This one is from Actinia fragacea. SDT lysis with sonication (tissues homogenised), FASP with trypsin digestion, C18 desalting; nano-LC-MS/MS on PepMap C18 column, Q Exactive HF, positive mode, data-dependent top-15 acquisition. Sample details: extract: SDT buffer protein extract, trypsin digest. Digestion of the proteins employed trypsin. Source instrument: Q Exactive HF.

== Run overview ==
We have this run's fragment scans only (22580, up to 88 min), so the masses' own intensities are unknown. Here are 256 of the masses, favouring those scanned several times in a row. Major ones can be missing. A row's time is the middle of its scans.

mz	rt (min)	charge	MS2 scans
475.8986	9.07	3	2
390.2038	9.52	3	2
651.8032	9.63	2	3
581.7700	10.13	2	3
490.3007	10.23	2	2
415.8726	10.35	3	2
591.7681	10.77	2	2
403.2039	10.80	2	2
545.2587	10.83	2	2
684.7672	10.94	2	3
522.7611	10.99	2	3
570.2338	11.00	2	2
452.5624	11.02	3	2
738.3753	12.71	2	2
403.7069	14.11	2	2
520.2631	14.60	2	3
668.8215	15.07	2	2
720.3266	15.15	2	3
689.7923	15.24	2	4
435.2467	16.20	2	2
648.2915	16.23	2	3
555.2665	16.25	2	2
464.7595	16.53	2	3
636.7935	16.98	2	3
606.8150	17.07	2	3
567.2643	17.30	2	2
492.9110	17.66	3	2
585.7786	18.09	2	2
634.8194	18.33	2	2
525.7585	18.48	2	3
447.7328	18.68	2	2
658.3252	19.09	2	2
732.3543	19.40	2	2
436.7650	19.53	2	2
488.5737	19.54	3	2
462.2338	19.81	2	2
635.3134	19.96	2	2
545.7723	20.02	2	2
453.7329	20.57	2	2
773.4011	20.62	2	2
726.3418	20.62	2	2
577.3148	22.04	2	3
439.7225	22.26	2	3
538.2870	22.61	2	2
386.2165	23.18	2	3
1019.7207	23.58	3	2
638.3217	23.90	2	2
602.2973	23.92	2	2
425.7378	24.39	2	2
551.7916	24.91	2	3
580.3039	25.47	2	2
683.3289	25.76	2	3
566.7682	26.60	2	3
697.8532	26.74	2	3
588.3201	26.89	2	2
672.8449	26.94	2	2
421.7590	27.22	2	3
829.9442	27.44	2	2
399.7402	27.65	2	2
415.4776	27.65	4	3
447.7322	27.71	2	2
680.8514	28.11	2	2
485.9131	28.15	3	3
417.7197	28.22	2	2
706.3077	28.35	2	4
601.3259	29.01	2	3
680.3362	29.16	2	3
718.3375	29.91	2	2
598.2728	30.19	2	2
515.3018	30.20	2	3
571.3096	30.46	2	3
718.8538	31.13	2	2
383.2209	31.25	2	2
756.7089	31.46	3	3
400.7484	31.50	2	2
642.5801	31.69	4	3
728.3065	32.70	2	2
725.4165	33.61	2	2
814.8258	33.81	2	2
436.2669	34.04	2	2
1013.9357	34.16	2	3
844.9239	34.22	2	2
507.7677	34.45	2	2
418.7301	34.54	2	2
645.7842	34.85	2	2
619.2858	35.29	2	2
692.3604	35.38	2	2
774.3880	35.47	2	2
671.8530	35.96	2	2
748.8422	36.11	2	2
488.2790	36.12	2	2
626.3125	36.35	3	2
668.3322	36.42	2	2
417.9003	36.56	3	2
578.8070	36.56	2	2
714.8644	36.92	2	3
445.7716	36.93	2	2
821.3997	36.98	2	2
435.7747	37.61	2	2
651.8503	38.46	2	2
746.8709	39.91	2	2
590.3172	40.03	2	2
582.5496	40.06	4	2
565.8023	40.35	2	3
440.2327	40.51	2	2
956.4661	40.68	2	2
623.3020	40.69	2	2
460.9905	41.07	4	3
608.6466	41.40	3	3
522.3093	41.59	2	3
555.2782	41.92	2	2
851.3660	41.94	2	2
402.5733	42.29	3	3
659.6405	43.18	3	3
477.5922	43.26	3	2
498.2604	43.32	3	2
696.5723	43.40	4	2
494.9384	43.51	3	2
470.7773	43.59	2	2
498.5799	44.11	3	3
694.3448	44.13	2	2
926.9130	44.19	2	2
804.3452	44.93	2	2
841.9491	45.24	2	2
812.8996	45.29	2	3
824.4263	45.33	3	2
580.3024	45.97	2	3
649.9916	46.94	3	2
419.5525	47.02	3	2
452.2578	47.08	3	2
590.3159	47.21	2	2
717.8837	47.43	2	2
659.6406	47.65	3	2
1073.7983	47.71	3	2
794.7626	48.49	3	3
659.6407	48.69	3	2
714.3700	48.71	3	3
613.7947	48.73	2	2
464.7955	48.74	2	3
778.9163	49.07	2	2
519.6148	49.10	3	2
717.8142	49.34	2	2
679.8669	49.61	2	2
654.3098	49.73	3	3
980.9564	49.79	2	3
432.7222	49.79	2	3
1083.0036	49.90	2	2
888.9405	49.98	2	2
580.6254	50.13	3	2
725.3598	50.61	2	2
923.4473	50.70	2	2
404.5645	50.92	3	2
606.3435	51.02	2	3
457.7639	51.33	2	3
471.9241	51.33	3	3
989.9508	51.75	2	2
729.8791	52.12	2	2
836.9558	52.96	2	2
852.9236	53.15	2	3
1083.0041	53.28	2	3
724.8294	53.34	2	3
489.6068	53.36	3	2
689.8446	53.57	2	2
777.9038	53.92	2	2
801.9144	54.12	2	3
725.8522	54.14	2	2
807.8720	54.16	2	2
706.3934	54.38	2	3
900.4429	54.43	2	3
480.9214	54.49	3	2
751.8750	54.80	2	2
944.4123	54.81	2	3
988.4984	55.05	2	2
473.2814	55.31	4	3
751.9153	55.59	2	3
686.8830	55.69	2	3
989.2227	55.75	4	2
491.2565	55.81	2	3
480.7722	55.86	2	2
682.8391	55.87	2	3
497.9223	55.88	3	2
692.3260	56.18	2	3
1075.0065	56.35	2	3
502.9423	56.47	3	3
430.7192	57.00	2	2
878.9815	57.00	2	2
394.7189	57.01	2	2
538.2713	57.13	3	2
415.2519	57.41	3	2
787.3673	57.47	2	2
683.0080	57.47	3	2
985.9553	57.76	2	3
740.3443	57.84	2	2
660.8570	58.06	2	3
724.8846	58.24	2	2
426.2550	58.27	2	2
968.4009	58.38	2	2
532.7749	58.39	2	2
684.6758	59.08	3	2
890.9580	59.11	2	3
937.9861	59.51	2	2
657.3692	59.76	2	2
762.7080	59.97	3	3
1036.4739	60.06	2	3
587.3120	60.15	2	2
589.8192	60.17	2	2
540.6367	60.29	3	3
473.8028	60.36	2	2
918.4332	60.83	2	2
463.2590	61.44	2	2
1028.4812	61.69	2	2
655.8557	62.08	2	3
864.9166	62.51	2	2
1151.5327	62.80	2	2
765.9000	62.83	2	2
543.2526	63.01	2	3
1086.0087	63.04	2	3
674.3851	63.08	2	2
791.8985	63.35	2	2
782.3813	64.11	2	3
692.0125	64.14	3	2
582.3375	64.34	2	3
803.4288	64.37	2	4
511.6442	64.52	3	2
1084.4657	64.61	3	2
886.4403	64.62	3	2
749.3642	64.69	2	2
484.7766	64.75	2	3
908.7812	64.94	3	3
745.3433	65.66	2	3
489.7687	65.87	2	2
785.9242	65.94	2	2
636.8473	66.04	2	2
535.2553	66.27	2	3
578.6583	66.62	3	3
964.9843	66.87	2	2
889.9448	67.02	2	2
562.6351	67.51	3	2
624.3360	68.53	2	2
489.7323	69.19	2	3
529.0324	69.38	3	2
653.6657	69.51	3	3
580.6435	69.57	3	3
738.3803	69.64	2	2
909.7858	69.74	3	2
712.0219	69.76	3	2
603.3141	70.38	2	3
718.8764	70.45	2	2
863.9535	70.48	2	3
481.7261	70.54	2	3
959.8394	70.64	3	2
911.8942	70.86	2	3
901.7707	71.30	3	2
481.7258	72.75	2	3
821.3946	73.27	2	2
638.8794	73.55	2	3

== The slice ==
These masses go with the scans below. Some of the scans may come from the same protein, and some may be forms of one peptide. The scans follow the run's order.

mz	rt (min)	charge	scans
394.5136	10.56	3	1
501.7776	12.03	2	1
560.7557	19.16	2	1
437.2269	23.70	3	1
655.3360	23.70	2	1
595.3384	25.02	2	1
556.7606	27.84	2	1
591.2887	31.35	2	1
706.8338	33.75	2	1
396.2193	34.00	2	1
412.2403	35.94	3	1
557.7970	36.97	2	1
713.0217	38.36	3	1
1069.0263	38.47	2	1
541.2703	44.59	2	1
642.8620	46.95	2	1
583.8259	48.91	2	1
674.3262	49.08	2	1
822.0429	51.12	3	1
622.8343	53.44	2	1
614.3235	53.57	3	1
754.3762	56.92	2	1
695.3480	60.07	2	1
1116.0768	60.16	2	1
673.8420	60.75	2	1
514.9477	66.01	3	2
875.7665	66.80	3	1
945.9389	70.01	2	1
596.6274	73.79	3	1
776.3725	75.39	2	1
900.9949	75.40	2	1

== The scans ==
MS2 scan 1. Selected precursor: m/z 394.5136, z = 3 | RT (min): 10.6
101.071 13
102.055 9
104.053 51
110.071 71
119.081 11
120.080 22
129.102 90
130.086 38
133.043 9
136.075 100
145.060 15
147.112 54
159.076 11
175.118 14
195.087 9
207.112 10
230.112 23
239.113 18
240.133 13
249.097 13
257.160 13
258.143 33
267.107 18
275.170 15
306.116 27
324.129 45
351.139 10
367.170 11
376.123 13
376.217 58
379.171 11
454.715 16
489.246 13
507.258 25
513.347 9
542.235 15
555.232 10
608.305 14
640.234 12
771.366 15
Fragment annotation: 101.071 [imm(Q)] | 104.053 [imm(M)] | 110.071 [imm(H)] | 129.102 [y1-18] | 130.086 [y1-17] | 136.075 [imm(Y)] | 145.060 [a2] | 147.112 [y1] | 159.076 [internal GT] | 230.112 [internal TQ] | 239.113 [internal TH] | 257.160 [y2-18] | 258.143 [y2-17] | 275.170 [y2] | 376.217 [y3] | 454.715 [y7^2] | 489.246 [y4-18] | 507.258 [y4] | 608.305 [y5] | 771.366 [y6]
Peptide candidates:
* DGTHYTMTQK (confidence 0.99)

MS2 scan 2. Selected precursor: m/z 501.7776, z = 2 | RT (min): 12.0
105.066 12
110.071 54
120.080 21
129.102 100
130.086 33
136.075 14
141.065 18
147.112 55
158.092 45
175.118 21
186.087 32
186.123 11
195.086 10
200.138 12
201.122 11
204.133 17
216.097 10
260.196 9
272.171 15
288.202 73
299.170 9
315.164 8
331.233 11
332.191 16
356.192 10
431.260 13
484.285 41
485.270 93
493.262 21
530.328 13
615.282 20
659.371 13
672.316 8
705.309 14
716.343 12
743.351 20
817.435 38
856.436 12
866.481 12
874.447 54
Fragment annotation: 129.102 [y1-18] | 130.086 [y1-17] | 147.112 [y1] | 186.123 [b2] | 260.196 [y2] | 315.164 [b3] | 331.233 [y3] | 493.262 [parent-17^2] | 672.316 [b6] | 743.351 [b7] | 856.436 [b8] | 874.447 [y8]
Peptide candidates:
* KGEVEEALK (confidence 0.99)

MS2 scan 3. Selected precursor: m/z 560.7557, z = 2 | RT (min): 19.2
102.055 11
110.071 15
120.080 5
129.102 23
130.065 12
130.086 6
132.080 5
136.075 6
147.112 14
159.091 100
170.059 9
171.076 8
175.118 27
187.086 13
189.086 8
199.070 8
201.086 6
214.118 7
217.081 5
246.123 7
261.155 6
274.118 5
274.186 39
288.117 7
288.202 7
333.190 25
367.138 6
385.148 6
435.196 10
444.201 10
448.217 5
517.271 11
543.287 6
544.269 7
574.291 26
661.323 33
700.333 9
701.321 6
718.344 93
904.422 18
Fragment annotation: 102.055 [a1] | 159.091 [imm(W)] | 175.118 [y1] | 189.086 [a2] | 199.070 [b2-18] | 217.081 [b2] | 246.123 [internal SW-28] | 274.118 [internal SW] | 274.186 [y2] | 385.148 [b3-18] | 444.201 [y8-17^2] | 517.271 [y4] | 574.291 [y5] | 661.323 [y6] | 700.333 [y7-18] | 701.321 [y7-17] | 718.344 [y7] | 904.422 [y8]
Peptide candidates:
* ESWGSGNEVR (confidence 0.99)

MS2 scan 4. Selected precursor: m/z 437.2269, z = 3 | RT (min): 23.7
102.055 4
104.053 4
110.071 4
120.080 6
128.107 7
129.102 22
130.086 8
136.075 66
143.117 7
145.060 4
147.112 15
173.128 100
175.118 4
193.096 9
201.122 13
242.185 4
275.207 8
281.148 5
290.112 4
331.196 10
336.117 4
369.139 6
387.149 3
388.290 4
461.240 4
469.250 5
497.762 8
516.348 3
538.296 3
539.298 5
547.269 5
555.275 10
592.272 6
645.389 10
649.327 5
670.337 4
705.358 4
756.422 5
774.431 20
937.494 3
Fragment annotation: 102.055 [imm(E)] | 129.102 [y1-18] | 130.086 [y1-17] | 136.075 [imm(Y)] | 147.112 [y1] | 173.128 [a2] | 201.122 [b2] | 242.185 [internal LK] | 275.207 [y2] | 336.117 [internal DGY] | 369.139 [internal EEQ-18] | 387.149 [internal EEQ] | 388.290 [y3] | 469.250 [y7^2] | 497.762 [y8^2] | 516.348 [y4] | 555.275 [y9^2] | 645.389 [y5] | 756.422 [y6-18] | 774.431 [y6] | 937.494 [y7]
Peptide candidates:
* SIDGYEEQLKK (confidence 0.99)

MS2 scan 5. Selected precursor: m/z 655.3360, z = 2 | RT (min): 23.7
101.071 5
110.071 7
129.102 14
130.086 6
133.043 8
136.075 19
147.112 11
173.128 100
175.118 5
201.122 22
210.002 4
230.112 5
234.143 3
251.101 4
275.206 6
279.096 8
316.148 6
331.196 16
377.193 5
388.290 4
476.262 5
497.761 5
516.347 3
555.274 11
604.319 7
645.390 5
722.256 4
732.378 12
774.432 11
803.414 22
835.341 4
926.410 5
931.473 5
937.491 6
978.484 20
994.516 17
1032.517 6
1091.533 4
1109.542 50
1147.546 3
Same neutral mass as scan 4, in a different charge state and at about the same time. Shared peaks include that scan's y2, y3, y4, y5, y6, y7, y8^2 and y9^2.
Fragment annotation: 101.071 [imm(Q)] | 129.102 [y1-18] | 130.086 [y1-17] | 136.075 [imm(Y)] | 147.112 [y1] | 173.128 [a2] | 201.122 [b2] | 275.206 [y2] | 316.148 [b3] | 388.290 [y3] | 497.761 [y8^2] | 516.347 [y4] | 555.274 [y9^2] | 645.390 [y5] | 774.432 [y6] | 937.491 [y7] | 994.516 [y8] | 1091.533 [y9-18] | 1109.542 [y9]
Peptide candidates:
* SIDGYEEQLKK (confidence 0.99)

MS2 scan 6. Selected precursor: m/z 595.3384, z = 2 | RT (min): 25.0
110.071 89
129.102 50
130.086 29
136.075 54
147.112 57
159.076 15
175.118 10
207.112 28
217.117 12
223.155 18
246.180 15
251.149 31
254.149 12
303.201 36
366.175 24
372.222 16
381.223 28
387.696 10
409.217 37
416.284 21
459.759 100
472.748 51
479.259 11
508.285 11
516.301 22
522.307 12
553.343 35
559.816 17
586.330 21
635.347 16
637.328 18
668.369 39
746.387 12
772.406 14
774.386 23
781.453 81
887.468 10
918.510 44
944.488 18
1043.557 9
Fragment annotation: 110.071 [imm(H)] | 129.102 [y1-18] | 130.086 [y1-17] | 147.112 [y1] | 159.076 [b2] | 223.155 [internal LH-28] | 246.180 [y2] | 251.149 [internal LH] | 254.149 [b3-18] | 303.201 [y3] | 366.175 [internal HLD] | 381.223 [a4] | 387.696 [b7^2] | 409.217 [b4] | 416.284 [y4] | 459.759 [y8^2] | 472.748 [b9^2] | 479.259 [internal LHLD] | 516.301 [y9^2] | 553.343 [y5] | 559.816 [y10^2] | 586.330 [parent-18^2] | 637.328 [b6] | 668.369 [y6] | 746.387 [a7] | 774.386 [b7] | 781.453 [y7] | 887.468 [b8] | 918.510 [y8] | 944.488 [b9] | 1043.557 [b10]
Peptide candidates:
* ASLHLDHLGVK (confidence 0.99)

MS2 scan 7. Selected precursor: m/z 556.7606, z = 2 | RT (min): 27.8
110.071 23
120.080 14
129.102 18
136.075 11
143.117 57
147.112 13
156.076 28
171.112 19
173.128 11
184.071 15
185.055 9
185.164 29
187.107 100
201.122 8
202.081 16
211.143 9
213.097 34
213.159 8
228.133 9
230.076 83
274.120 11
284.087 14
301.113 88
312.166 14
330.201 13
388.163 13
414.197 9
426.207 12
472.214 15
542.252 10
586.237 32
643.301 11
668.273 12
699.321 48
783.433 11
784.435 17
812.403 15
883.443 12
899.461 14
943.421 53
Fragment annotation: 110.071 [imm(H)] | 156.076 [y1] | 202.081 [a2] | 213.097 [y2] | 230.076 [b2] | 274.120 [internal IC(+57.02)] | 284.087 [b3-17] | 301.113 [b3] | 312.166 [y3] | 388.163 [internal IC(+57.02)N] | 414.197 [b4] | 426.207 [y4] | 586.237 [y5] | 699.321 [y6] | 812.403 [y7] | 883.443 [y8]
Peptide candidates:
* NDAIIC(+57.02)NVGH (confidence 0.99)

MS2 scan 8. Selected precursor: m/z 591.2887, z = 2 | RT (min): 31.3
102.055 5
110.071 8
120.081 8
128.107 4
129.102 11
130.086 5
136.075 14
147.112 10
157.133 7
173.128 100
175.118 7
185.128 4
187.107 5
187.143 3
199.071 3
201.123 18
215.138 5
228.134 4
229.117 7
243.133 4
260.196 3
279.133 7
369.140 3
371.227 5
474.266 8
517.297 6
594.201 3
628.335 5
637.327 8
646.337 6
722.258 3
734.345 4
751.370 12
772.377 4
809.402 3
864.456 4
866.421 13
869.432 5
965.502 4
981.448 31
Relative to scan 5, this peptide measures about 128.09 Da lighter. The peaks in common include that scan's b2 and y1. Moved by the same mass: that scan's y3 to 260.196 (y2 here), y5 to 517.297 (y4 here), y6 to 646.337 (y5 here), y7 to 809.402 (y6 here), y8 to 866.421 (y7 here).
Fragment annotation: 102.055 [imm(E)] | 129.102 [y1-18] | 130.086 [y1-17] | 136.075 [imm(Y)] | 147.112 [y1] | 173.128 [a2] | 201.123 [b2] | 229.117 [internal ID] | 260.196 [y2] | 371.227 [y3-17] | 517.297 [y4] | 646.337 [y5] | 809.402 [y6] | 866.421 [y7] | 981.448 [y8]
Peptide candidates:
* SIDGYEEQLK (confidence 0.99)

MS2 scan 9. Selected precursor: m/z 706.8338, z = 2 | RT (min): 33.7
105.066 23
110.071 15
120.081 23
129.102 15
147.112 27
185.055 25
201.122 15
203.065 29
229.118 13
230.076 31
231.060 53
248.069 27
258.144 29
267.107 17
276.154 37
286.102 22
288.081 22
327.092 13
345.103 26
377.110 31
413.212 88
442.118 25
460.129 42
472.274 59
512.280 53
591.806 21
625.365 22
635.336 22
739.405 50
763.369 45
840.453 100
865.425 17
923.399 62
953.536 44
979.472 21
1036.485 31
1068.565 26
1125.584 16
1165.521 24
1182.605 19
Fragment annotation: 110.071 [imm(H)] | 129.102 [y1-18] | 147.112 [y1] | 201.122 [internal DL-28] | 203.065 [a2] | 229.118 [internal DL] | 230.076 [internal DGG] | 231.060 [b2] | 258.144 [y2-18] | 267.107 [internal HE] | 276.154 [y2] | 288.081 [b3] | 327.092 [b4-18] | 345.103 [b4] | 413.212 [y3] | 442.118 [b5-18] | 460.129 [b5] | 512.280 [y4] | 591.806 [y11^2] | 625.365 [y5] | 739.405 [y6] | 840.453 [y7] | 953.536 [y8] | 1068.565 [y9] | 1125.584 [y10] | 1182.605 [y11]
Peptide candidates:
* DDGGDLTNIVHEK (confidence 0.99)

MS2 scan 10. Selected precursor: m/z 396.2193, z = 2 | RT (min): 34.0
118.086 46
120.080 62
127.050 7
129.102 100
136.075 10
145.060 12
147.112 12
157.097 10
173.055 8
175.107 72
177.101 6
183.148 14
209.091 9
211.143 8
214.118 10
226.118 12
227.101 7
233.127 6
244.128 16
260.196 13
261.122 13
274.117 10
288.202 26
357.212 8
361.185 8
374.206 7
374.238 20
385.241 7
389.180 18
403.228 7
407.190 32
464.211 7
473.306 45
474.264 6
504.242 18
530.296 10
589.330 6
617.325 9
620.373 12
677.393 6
Fragment annotation: 118.086 [y1] | 136.075 [imm(Y)] | 157.097 [y2-18] | 175.107 [y2] | 226.118 [b2-18] | 227.101 [b2-17] | 244.128 [b2] | 374.206 [internal YPI] | 385.241 [y4] | 389.180 [b3-18] | 407.190 [b3] | 504.242 [b4] | 589.330 [a5] | 617.325 [b5]
Peptide candidates:
* DKYPIGV (confidence 0.98)

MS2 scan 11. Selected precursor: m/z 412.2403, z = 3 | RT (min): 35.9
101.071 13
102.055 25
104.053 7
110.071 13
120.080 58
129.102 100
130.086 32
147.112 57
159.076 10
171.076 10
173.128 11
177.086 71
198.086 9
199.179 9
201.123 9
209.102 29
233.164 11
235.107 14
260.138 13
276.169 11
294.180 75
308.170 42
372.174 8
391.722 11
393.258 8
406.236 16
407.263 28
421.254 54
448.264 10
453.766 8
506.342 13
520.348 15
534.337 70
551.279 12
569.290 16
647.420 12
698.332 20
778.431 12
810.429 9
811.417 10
Fragment annotation: 101.071 [a1] | 102.055 [imm(E)] | 120.080 [imm(F)] | 129.102 [y1-18] | 130.086 [y1-17] | 147.112 [y1] | 198.086 [b2-18] | 276.169 [y2-18] | 294.180 [y2] | 372.174 [internal EEL] | 406.236 [parent-18^3] | 407.263 [y3] | 453.766 [y7^2] | 520.348 [y4] | 569.290 [b5-17] | 698.332 [b6-17] | 778.431 [y6] | 810.429 [b7-18] | 811.417 [b7-17]
Peptide candidates:
* QSLKEELIFK (confidence 0.99)

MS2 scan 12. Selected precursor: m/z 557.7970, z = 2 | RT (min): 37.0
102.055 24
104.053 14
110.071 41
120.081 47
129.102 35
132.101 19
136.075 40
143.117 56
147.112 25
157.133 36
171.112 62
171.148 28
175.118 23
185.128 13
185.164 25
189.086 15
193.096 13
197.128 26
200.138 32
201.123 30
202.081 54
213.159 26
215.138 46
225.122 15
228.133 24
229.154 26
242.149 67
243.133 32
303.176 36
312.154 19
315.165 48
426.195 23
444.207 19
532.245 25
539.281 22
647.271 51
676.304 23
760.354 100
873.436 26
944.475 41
Fragment annotation: 143.117 [a2] | 171.112 [b2] | 175.118 [y1] | 242.149 [b3] | 303.176 [y3] | 532.245 [y5] | 647.271 [y6] | 760.354 [y7] | 873.436 [y8] | 944.475 [y9]
Peptide candidates:
* GIAILDNDGAR (confidence 0.99)

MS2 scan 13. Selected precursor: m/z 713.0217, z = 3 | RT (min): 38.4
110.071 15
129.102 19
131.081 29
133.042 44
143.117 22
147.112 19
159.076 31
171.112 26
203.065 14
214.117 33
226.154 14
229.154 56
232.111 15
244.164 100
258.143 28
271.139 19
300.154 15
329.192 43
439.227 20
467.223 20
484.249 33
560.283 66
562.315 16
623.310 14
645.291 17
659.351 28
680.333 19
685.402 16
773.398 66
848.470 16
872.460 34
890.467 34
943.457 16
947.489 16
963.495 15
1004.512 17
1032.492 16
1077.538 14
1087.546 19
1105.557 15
Fragment annotation: 110.071 [imm(H)] | 129.102 [y1-18] | 131.081 [a2] | 133.042 [imm(C(cam))] | 143.117 [internal AV-28] | 147.112 [y1] | 159.076 [b2] | 171.112 [internal AV] | 214.117 [internal VN] | 226.154 [y2-18] | 244.164 [y2] | 258.143 [b3] | 271.139 [internal NVG] | 560.283 [y5] | 623.310 [b6] | 659.351 [y6] | 680.333 [b7] | 773.398 [y7] | 872.460 [y8] | 890.467 [b9] | 947.489 [b10] | 1004.512 [b11] | 1032.492 [y9] | 1087.546 [b12-18] | 1105.557 [b12]
Peptide candidates:
* SAVVEHGPLGGTC(+57.02)VNVGC(+57.02)VPK (confidence 0.99)

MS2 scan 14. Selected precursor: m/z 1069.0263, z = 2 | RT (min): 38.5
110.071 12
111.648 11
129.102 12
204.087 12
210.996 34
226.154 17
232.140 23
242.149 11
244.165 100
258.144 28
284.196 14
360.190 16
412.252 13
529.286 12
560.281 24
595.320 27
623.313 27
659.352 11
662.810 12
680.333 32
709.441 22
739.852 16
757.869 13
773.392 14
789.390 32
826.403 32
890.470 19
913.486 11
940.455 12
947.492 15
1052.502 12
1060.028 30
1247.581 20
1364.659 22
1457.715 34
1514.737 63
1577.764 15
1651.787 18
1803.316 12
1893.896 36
Same neutral mass as scan 13, in a different charge state and at about the same time. Shared peaks include that scan's b6, b7, b9, b10, y2, y5, y6 and y7.
Fragment annotation: 110.071 [imm(H)] | 129.102 [y1-18] | 226.154 [y2-18] | 244.165 [y2] | 258.144 [b3] | 560.281 [y5] | 595.320 [a6] | 623.313 [b6] | 659.352 [y6] | 680.333 [b7] | 739.852 [b15^2] | 757.869 [y15^2] | 773.392 [y7] | 789.390 [b16^2] | 826.403 [y16^2] | 890.470 [b9] | 940.455 [y18^2] | 947.492 [b10] | 1060.028 [parent-18^2] | 1247.581 [y12] | 1364.659 [b14] | 1457.715 [y14] | 1514.737 [y15] | 1577.764 [b16] | 1651.787 [y16] | 1893.896 [b19]
Peptide candidates:
* SAVVEHGPLGGTC(+57.02)VNVGC(+57.02)VPK (confidence 0.99)

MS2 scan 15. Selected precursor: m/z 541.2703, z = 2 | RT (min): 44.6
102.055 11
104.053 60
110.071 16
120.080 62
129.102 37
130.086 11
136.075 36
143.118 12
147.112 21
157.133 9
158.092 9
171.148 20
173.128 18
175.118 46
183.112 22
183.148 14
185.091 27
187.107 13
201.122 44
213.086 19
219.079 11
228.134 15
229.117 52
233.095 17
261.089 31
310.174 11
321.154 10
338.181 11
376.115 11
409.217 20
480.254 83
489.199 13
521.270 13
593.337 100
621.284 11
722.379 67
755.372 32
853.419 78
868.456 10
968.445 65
Fragment annotation: 102.055 [imm(E)] | 104.053 [imm(M)] | 136.075 [imm(Y)] | 158.092 [y1-17] | 175.118 [y1] | 201.122 [a2] | 229.117 [b2] | 233.095 [internal ME-28] | 261.089 [internal ME] | 321.154 [y2-17] | 338.181 [y2] | 376.115 [internal DME] | 409.217 [y3] | 480.254 [y4] | 489.199 [b4] | 593.337 [y5] | 722.379 [y6] | 853.419 [y7] | 968.445 [y8]
Peptide candidates:
* LDMEIAAYR (confidence 0.99)

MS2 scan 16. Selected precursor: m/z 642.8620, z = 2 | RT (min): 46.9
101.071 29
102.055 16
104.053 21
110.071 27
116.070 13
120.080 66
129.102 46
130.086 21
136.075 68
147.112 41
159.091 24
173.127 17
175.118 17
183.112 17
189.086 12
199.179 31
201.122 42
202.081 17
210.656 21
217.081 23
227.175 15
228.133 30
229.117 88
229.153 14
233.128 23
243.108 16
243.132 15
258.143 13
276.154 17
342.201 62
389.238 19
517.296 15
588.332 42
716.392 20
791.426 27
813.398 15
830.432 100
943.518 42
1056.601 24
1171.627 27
Fragment annotation: 101.071 [imm(Q)] | 102.055 [imm(E)] | 129.102 [y1-18] | 130.086 [y1-17] | 147.112 [y1] | 199.179 [internal LL-28] | 201.122 [a2] | 227.175 [internal LL] | 228.133 [internal LN] | 229.117 [b2] | 243.108 [internal NQ] | 243.132 [internal LE] | 258.143 [y2-18] | 276.154 [y2] | 342.201 [b3] | 389.238 [y3] | 517.296 [y4] | 588.332 [y5] | 716.392 [y6] | 830.432 [y7] | 943.518 [y8] | 1056.601 [y9] | 1171.627 [y10]
Peptide candidates:
* IDLLNQAQLEK (confidence 0.99)

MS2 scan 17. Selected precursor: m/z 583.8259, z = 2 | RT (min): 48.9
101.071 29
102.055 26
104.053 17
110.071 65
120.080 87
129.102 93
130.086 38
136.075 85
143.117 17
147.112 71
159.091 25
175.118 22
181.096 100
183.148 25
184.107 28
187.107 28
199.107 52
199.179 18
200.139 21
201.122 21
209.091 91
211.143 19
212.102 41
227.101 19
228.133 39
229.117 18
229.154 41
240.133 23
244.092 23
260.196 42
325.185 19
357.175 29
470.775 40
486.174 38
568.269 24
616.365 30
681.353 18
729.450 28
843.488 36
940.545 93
Fragment annotation: 102.055 [a1] | 129.102 [y1-18] | 130.086 [y1-17] | 147.112 [y1] | 199.107 [a2] | 209.091 [b2-18] | 227.101 [b2] | 260.196 [y2] | 325.185 [internal PNL] | 357.175 [internal LNE] | 470.775 [y8^2] | 568.269 [internal PNLNE] | 616.365 [y5] | 681.353 [internal PNLNEI] | 729.450 [y6] | 843.488 [y7] | 940.545 [y8]
Peptide candidates:
* EPPNLNEILK (confidence 0.99)

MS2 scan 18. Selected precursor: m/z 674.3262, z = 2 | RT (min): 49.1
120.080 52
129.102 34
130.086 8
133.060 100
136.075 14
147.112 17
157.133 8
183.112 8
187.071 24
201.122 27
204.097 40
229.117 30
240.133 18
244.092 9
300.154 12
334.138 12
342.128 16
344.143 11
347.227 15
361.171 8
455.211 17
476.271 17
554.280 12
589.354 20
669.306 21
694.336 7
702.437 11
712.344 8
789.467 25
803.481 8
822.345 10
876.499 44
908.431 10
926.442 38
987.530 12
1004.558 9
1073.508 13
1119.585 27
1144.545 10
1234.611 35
Fragment annotation: 120.080 [imm(F)] | 133.060 [y1] | 187.071 [y2-17] | 201.122 [internal DI-28] | 204.097 [y2] | 229.117 [internal DI] | 240.133 [b2-18] | 334.138 [internal DFA] | 342.128 [internal PED] | 455.211 [b8-17^2] | 554.280 [internal PEDIV] | 669.306 [internal PEDIVD] | 694.336 [b6-18] | 712.344 [b6] | 908.431 [b8-18] | 926.442 [b8] | 1073.508 [b9] | 1144.545 [b10]
Peptide candidates:
* EKPEDIVDFAAN (confidence 0.90)

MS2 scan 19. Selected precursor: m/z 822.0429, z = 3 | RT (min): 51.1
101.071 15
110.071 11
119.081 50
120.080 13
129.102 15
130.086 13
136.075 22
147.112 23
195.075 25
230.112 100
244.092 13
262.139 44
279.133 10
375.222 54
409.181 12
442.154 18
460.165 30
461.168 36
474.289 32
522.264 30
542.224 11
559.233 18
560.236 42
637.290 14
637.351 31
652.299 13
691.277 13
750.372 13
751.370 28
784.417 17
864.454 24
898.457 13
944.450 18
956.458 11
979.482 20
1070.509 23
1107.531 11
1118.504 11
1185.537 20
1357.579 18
Fragment annotation: 101.071 [imm(Q)] | 110.071 [imm(H)] | 120.080 [imm(F)] | 129.102 [y1-18] | 130.086 [y1-17] | 136.075 [imm(Y)] | 147.112 [y1] | 230.112 [b2] | 244.092 [internal DQ] | 262.139 [y2] | 375.222 [y3] | 409.181 [internal GDHV] | 474.289 [y4] | 637.351 [y5] | 652.299 [b6] | 751.370 [b7] | 784.417 [y6] | 864.454 [b8] | 898.457 [y7] | 979.482 [b9] | 1070.509 [y9] | 1107.531 [b10] | 1185.537 [y10] | 1357.579 [y12]
Peptide candidates:
* TQIGDHVIDQGDDGDNFYVIDK (confidence 0.90)

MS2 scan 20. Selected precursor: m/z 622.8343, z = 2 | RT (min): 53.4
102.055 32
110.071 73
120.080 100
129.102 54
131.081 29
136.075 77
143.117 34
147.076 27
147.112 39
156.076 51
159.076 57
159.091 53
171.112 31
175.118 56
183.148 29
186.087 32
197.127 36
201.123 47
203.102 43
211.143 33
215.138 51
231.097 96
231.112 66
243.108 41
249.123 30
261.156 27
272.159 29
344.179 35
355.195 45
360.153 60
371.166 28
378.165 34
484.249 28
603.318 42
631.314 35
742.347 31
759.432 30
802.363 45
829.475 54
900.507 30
Fragment annotation: 110.071 [imm(H)] | 120.080 [imm(F)] | 131.081 [a2] | 156.076 [y1] | 159.076 [b2] | 243.108 [y2] | 272.159 [b3] | 355.195 [b4-18] | 371.166 [y3] | 484.249 [y4] | 631.314 [y5] | 742.347 [y6-17]
Peptide candidates:
* SALTIQFIQSH (confidence 0.99)

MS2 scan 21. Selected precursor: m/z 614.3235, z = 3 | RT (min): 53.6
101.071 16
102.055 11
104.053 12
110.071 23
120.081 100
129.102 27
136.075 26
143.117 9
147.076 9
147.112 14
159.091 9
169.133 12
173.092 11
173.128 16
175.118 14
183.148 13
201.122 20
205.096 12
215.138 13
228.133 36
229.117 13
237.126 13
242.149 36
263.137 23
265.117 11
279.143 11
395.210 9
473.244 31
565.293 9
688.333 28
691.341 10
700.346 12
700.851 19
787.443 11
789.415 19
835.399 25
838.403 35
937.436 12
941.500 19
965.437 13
Fragment annotation: 120.081 [imm(F)] | 175.118 [y1] | 228.133 [b2] | 237.126 [y5^2] | 473.244 [y5] | 565.293 [internal PPSSPV] | 688.333 [y8] | 691.341 [y15-18^2] | 700.346 [y15^2] | 700.851 [y15^2 iso1] | 835.399 [y9]
Peptide candidates:
* LNITPPSSPVFGGTPGSGR (confidence 0.90)

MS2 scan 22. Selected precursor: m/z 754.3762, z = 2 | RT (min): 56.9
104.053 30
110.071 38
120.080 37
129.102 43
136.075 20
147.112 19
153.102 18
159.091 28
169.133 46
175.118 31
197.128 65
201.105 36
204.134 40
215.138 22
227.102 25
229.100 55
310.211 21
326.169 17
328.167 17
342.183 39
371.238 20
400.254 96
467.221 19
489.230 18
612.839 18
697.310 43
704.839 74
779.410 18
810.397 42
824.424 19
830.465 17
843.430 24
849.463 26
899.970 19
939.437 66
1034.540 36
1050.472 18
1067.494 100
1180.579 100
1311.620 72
Fragment annotation: 104.053 [imm(M)] | 136.075 [imm(Y)] | 169.133 [a2] | 175.118 [y1] | 197.128 [b2] | 201.105 [internal PM-28] | 215.138 [internal IT] | 229.100 [internal PM] | 328.167 [b3] | 342.183 [internal PML] | 467.221 [y3] | 697.310 [y5] | 704.839 [y11^2] | 810.397 [y6] | 939.437 [y7] | 1050.472 [y8-17] | 1067.494 [y8] | 1180.579 [y9] | 1311.620 [y10]
Peptide candidates:
* VPMLQEITEYER (confidence 0.99)

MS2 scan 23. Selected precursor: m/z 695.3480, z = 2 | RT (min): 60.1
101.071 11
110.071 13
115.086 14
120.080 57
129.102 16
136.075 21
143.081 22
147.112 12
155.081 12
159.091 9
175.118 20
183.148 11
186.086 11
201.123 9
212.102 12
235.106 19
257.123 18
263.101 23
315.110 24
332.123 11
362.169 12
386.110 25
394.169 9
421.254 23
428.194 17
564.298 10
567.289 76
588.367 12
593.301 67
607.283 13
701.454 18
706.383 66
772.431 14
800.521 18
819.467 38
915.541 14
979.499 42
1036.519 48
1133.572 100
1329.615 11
Fragment annotation: 115.086 [a2] | 120.080 [imm(F)] | 143.081 [b2] | 155.081 [internal PG] | 175.118 [y1] | 186.086 [internal AN] | 212.102 [internal NP] | 235.106 [internal DF-28] | 257.123 [b3] | 263.101 [internal DF] | 315.110 [internal PGC(+57.02)] | 362.169 [internal DFV] | 394.169 [b5-17] | 421.254 [y3] | 428.194 [internal PGC(+57.02)L] | 567.289 [y10^2] | 593.301 [y5] | 706.383 [y6] | 819.467 [y7] | 979.499 [y8] | 1036.519 [y9] | 1133.572 [y10]
Peptide candidates:
* AANPGC(+57.02)LLGDFVR (confidence 0.99)

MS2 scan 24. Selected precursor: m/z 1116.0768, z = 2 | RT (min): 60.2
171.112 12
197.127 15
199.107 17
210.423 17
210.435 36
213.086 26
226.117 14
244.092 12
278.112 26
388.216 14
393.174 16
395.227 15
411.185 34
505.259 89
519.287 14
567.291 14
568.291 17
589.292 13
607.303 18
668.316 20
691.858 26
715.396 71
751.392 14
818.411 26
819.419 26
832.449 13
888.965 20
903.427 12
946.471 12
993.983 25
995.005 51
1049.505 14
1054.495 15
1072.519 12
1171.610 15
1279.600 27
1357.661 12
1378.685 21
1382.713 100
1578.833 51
Fragment annotation: 171.112 [internal PT-28] | 197.127 [internal PV] | 199.107 [internal PT] | 213.086 [internal PD] | 395.227 [internal PTPV] | 411.185 [internal PDPT] | 505.259 [y5] | 607.303 [internal PDPTPV] | 691.858 [y13^2] | 715.396 [y7] | 888.965 [y17^2] | 946.471 [b9] | 995.005 [y19^2] | 1171.610 [y11] | 1382.713 [y13] | 1578.833 [y15]
Peptide candidates:
* ELPDPTPVPNVEEVPIPSSSK (confidence 0.90)

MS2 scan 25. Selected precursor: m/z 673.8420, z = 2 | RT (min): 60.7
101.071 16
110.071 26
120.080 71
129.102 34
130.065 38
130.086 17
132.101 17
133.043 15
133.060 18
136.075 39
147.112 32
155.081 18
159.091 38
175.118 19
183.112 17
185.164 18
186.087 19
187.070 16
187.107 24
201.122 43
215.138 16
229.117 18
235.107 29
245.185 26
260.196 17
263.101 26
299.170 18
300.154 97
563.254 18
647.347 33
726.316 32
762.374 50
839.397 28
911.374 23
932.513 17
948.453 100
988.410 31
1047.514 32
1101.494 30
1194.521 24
Fragment annotation: 129.102 [y1-18] | 130.086 [y1-17] | 147.112 [y1] | 159.091 [imm(W)] | 187.070 [b2] | 260.196 [y2] | 300.154 [b3] | 647.347 [y6] | 762.374 [y7] | 948.453 [y8] | 1047.514 [y9]
Peptide candidates:
* ADIVWDGSGWIK (confidence 0.99)

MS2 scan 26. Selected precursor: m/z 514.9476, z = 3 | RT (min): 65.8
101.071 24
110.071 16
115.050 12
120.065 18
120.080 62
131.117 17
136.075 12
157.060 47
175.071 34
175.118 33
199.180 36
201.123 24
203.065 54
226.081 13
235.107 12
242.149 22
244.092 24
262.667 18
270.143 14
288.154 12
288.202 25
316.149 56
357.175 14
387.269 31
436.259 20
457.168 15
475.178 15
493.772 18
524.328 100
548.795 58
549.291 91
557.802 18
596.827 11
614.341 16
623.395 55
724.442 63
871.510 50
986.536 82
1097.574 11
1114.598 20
Fragment annotation: 101.071 [imm(Q)] | 110.071 [imm(H)] | 120.080 [imm(F)] | 175.071 [a2] | 175.118 [y1] | 201.123 [internal TV] | 203.065 [b2] | 242.149 [internal LQ] | 244.092 [internal QD] | 262.667 [y4^2] | 288.154 [a3] | 288.202 [y2] | 316.149 [b3] | 357.175 [internal LQD] | 387.269 [y3] | 436.259 [y7^2] | 493.772 [y8^2] | 524.328 [y4] | 548.795 [y9-18^2] | 549.291 [y9-17^2] | 557.802 [y9^2] | 614.341 [y10^2] | 623.395 [y5] | 724.442 [y6] | 871.510 [y7] | 986.536 [y8] | 1097.574 [y9-17] | 1114.598 [y9]
Peptide candidates:
* SDLLQDFTVHVLR (confidence 0.99)

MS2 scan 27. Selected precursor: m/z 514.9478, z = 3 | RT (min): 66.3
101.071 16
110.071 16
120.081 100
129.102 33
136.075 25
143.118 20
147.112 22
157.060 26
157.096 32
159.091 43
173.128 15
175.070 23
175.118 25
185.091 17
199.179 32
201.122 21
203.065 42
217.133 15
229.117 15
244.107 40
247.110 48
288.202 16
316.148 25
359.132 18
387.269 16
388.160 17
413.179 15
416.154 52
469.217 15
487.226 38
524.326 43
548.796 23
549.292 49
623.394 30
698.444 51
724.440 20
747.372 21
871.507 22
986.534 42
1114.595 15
The same precursor as scan 26. The peaks in common include that scan's y2, y3, y4, y5, y6, y7, y8 and y9.
Fragment annotation: 101.071 [imm(Q)] | 110.071 [imm(H)] | 120.081 [imm(F)] | 173.128 [internal TV-28] | 175.070 [a2] | 175.118 [y1] | 201.122 [internal TV] | 203.065 [b2] | 229.117 [internal DL] | 288.202 [y2] | 316.148 [b3] | 387.269 [y3] | 524.326 [y4] | 548.796 [y9-18^2] | 549.292 [y9-17^2] | 623.394 [y5] | 724.440 [y6] | 871.507 [y7] | 986.534 [y8] | 1114.595 [y9]
Peptide candidates:
* SDLLQDFTVHVLR (confidence 0.99)

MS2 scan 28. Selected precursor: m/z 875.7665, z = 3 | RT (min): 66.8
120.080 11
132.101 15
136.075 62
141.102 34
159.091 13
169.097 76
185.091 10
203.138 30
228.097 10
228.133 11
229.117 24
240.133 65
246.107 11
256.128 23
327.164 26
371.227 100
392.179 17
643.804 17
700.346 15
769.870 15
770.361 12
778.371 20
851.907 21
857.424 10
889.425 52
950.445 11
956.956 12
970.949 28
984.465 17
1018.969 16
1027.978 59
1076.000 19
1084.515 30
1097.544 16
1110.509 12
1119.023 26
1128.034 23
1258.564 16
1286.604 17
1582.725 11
Fragment annotation: 120.080 [imm(F)] | 132.101 [y1] | 136.075 [imm(Y)] | 141.102 [internal PA-28] | 169.097 [internal PA] | 185.091 [internal SP] | 203.138 [y2] | 228.097 [b3-18] | 228.133 [internal NL] | 229.117 [internal VE] | 240.133 [internal PAA] | 246.107 [b3] | 256.128 [internal SPA] | 327.164 [b4-18] | 371.227 [y4] | 643.804 [b12^2] | 700.346 [b13^2] | 778.371 [b15-18^2] | 851.907 [b16-18^2] | 889.425 [b17^2] | 950.445 [b9] | 970.949 [b18^2] | 1018.969 [b19-18^2] | 1027.978 [b19^2] | 1076.000 [b20-17^2] | 1084.515 [b20^2] | 1119.023 [b21-18^2] | 1128.034 [b21^2] | 1286.604 [b12]
Peptide candidates:
* SGTVEPHELHQALSSFGYNLSPAAL (confidence 0.90)

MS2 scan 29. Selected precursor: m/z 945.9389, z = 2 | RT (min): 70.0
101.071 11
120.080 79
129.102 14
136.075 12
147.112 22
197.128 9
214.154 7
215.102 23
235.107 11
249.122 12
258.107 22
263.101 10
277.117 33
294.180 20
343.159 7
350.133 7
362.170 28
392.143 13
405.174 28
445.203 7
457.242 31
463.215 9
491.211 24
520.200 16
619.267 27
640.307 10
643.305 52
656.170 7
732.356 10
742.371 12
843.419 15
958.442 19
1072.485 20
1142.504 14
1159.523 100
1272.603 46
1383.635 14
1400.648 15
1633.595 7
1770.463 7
Fragment annotation: 101.071 [imm(Q)] | 120.080 [imm(F)] | 129.102 [y1-18] | 136.075 [imm(Y)] | 147.112 [y1] | 215.102 [b2] | 235.107 [internal DF-28] | 249.122 [internal FE-28] | 258.107 [internal EQ] | 263.101 [internal DF] | 277.117 [internal FE] | 294.180 [y2] | 350.133 [internal GEY] | 362.170 [b3] | 392.143 [internal DFE] | 405.174 [internal FEQ] | 457.242 [y3] | 463.215 [a4] | 491.211 [b4] | 520.200 [internal DFEQ] | 619.267 [b5] | 643.305 [y5] | 732.356 [b6] | 742.371 [y6] | 843.419 [y7] | 958.442 [y8] | 1072.485 [y9] | 1142.504 [y10-17] | 1159.523 [y10] | 1272.603 [y11] | 1383.635 [y12-17] | 1400.648 [y12]
Peptide candidates:
* VDFEQISNDTVGEYFK (confidence 0.99)

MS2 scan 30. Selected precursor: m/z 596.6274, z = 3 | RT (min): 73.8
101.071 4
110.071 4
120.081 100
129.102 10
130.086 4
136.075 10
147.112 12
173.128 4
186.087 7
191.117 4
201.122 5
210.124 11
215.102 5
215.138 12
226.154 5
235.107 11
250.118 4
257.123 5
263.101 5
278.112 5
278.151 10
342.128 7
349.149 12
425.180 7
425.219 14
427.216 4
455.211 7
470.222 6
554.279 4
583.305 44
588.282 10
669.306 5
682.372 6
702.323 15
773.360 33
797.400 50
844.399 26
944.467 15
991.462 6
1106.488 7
Fragment annotation: 120.081 [imm(F)] | 129.102 [y1-18] | 130.086 [y1-17] | 136.075 [imm(Y)] | 147.112 [y1] | 186.087 [internal AN] | 215.102 [internal VD] | 226.154 [b2] | 235.107 [internal DF-28] | 250.118 [internal NY-28] | 257.123 [internal AAN] | 263.101 [internal DF] | 278.112 [internal NY] | 278.151 [y2] | 342.128 [internal PED] | 349.149 [internal ANY] | 425.180 [internal NYF] | 425.219 [y3] | 455.211 [internal PEDI] | 470.222 [b4] | 554.279 [internal PEDIV] | 583.305 [b5] | 588.282 [y4] | 669.306 [internal PEDIVD] | 682.372 [b6] | 702.323 [y5] | 773.360 [y6] | 797.400 [b7] | 844.399 [y7] | 944.467 [b8] | 991.462 [y8] | 1106.488 [y9]
Peptide candidates:
* KPEDIVDFAANYFMK (confidence 0.99)

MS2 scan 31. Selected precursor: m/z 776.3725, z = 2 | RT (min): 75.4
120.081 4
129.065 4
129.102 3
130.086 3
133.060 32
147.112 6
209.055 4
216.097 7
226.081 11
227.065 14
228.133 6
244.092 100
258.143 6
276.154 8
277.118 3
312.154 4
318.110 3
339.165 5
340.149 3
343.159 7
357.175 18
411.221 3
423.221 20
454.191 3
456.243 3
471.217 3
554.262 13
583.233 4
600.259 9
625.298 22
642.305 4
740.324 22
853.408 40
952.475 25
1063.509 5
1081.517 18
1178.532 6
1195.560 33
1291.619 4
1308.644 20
Fragment annotation: 120.081 [imm(F)] | 129.102 [y1-18] | 130.086 [y1-17] | 147.112 [y1] | 216.097 [a2] | 226.081 [b2-18] | 227.065 [b2-17] | 228.133 [internal LN] | 244.092 [b2] | 258.143 [y2-18] | 276.154 [y2] | 277.118 [internal FE] | 318.110 [internal DAM] | 339.165 [b3-18] | 340.149 [b3-17] | 343.159 [internal NEV] | 357.175 [b3] | 423.221 [y3] | 454.191 [b4-17] | 456.243 [internal LNEV] | 471.217 [b4] | 554.262 [y4] | 583.233 [b5-17] | 600.259 [b5] | 625.298 [y5] | 740.324 [y6] | 853.408 [y7] | 952.475 [y8] | 1063.509 [y9-18] | 1081.517 [y9] | 1178.532 [y10-17] | 1195.560 [y10] | 1291.619 [y11-17] | 1308.644 [y11]
Peptide candidates:
* DQLNEVLDAMFEK (confidence 0.99)

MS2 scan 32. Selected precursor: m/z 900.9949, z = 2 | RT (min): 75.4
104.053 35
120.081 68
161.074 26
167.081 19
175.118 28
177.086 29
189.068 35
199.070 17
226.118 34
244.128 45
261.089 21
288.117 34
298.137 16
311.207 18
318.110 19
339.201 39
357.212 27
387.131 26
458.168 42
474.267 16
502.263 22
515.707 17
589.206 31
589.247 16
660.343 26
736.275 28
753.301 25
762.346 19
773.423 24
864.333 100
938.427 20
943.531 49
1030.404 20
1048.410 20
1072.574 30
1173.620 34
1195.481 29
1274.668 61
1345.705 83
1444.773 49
Fragment annotation: 175.118 [y1] | 226.118 [b3-18] | 244.128 [b3] | 288.117 [internal TEG] | 339.201 [b4-18] | 357.212 [b4] | 474.267 [y4] | 660.343 [y5] | 773.423 [y6] | 943.531 [y8] | 1072.574 [y9] | 1173.620 [y10] | 1274.668 [y11] | 1345.705 [y12] | 1444.773 [y13]
Peptide candidates:
* AATIVATTEGILWALDR (confidence 0.99)

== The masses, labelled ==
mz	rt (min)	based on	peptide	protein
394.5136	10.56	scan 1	DGTHYTMTQK	Aminopeptidase (A0A6P8I2F1)
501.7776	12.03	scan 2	KGEVEEALK	Protein HTATIP2 (A0A6P8HP99)
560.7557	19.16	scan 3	ESWGSGNEVR	Lamin-A-like isoform X2 (A0A6P8IXY5)
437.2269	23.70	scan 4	SIDGYEEQLKK	cAMP-dependent protein kinase type II regulatory subunit (A0A6P8IVX7)
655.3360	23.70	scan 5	SIDGYEEQLKK	cAMP-dependent protein kinase type II regulatory subunit (A0A6P8IVX7)
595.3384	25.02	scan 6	ASLHLDHLGVK	Adenosylhomocysteinase (A0A6P8I4X0)
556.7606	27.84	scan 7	NDAIIC(+57.02)NVGH	Adenosylhomocysteinase (A0A6P8I4X0)
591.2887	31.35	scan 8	SIDGYEEQLK	cAMP-dependent protein kinase type II regulatory subunit (A0A6P8IVX7)
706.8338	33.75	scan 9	DDGGDLTNIVHEK	Adenosylhomocysteinase (A0A6P8I4X0)
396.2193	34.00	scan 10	DKYPIGV	Adenosylhomocysteinase (A0A6P8I4X0)
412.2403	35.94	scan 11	QSLKEELIFK	Lamin-A-like isoform X2 (A0A6P8IXY5)
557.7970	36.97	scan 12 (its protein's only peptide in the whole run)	GIAILDNDGAR	Coatomer subunit zeta (A0A6P8HWK7) (rests on one peptide)
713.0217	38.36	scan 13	SAVVEHGPLGGTC(+57.02)VNVGC(+57.02)VPK	Glutathione reductase (A0A6P8HCF5)
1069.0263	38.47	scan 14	SAVVEHGPLGGTC(+57.02)VNVGC(+57.02)VPK	Glutathione reductase (A0A6P8HCF5)
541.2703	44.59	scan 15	LDMEIAAYR	Lamin-A-like isoform X2 (A0A6P8IXY5)
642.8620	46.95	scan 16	IDLLNQAQLEK	Symplekin-like (A0A6P8IH51)
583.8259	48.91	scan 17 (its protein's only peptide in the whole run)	EPPNLNEILK	Nucleolar protein 4-like isoform X1 (A0A6P8HGE1) (rests on one peptide)
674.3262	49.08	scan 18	EKPEDIVDFAAN	cAMP-dependent protein kinase type II regulatory subunit (A0A6P8IVX7)
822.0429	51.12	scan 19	TQIGDHVIDQGDDGDNFYVIDK	cAMP-dependent protein kinase type II regulatory subunit (A0A6P8IVX7)
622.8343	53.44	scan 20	SALTIQFIQSH	Ras-like protein RAS2 (A0A6P8H372)
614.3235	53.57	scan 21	LNITPPSSPVFGGTPGSGR	Lamin-A-like isoform X2 (A0A6P8IXY5)
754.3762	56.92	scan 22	VPMLQEITEYER	cAMP-dependent protein kinase type II regulatory subunit (A0A6P8IVX7)
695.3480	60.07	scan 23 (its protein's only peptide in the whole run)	AANPGC(+57.02)LLGDFVR	Rab3 GTPase-activating protein catalytic subunit (A0A6P8IJG9) (rests on one peptide)
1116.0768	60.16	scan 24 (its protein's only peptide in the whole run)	ELPDPTPVPNVEEVPIPSSSK	SWI/SNF complex subunit SMARCC2-like (A0A6P8H2M2) (rests on one peptide)
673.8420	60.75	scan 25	ADIVWDGSGWIK	Aminopeptidase (A0A6P8I2F1)
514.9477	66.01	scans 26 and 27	SDLLQDFTVHVLR	cAMP-dependent protein kinase type II regulatory subunit (A0A6P8IVX7)
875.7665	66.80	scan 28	SGTVEPHELHQALSSFGYNLSPAAL	Sorcin-like isoform X1 (A0A6P8IVC6)
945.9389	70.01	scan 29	VDFEQISNDTVGEYFK	Protein HTATIP2 (A0A6P8HP99)
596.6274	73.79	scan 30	KPEDIVDFAANYFMK	cAMP-dependent protein kinase type II regulatory subunit (A0A6P8IVX7)
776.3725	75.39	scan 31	DQLNEVLDAMFEK	cAMP-dependent protein kinase type II regulatory subunit (A0A6P8IVX7)
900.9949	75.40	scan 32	AATIVATTEGILWALDR	cAMP-dependent protein kinase type II regulatory subunit (A0A6P8IVX7)

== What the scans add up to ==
- Scans 1 and 25: 2 peptides of Aminopeptidase (LOC116295370, A0A6P8I2F1, Actinia tenebrosa). These scans cover residues 543-552 and 594-605 of its 912 residues.
- Scans 2 and 29: 2 peptides of Protein HTATIP2 (LOC116294706, A0A6P8HP99, Actinia tenebrosa). These scans cover residues 80-95 and 160-168 of its 245 residues.
- Scans 3, 11, 15 and 21: 4 peptides of Lamin-A-like isoform X2 (LOC116306100, A0A6P8IXY5, Actinia tenebrosa). These scans cover residues 203-212, 377-385, 395-413 and 518-527 of its 573 residues.
- Scans 4, 5, 8, 18, 19, 22, 26, 27, 30, 31 and 32: 9 peptides of cAMP-dependent protein kinase type II regulatory subunit (LOC116305393, A0A6P8IVX7, Actinia tenebrosa). These scans cover residues 10-38, 138-150, 152-173, 210-226, 251-262 and 368-378 of its 387 residues.
- Scans 6, 7, 9 and 10: 4 peptides of Adenosylhomocysteinase (LOC116299112, A0A6P8I4X0, Actinia tenebrosa). These scans cover residues 133-145, 295-304, 379-385 and 397-407 of its 434 residues.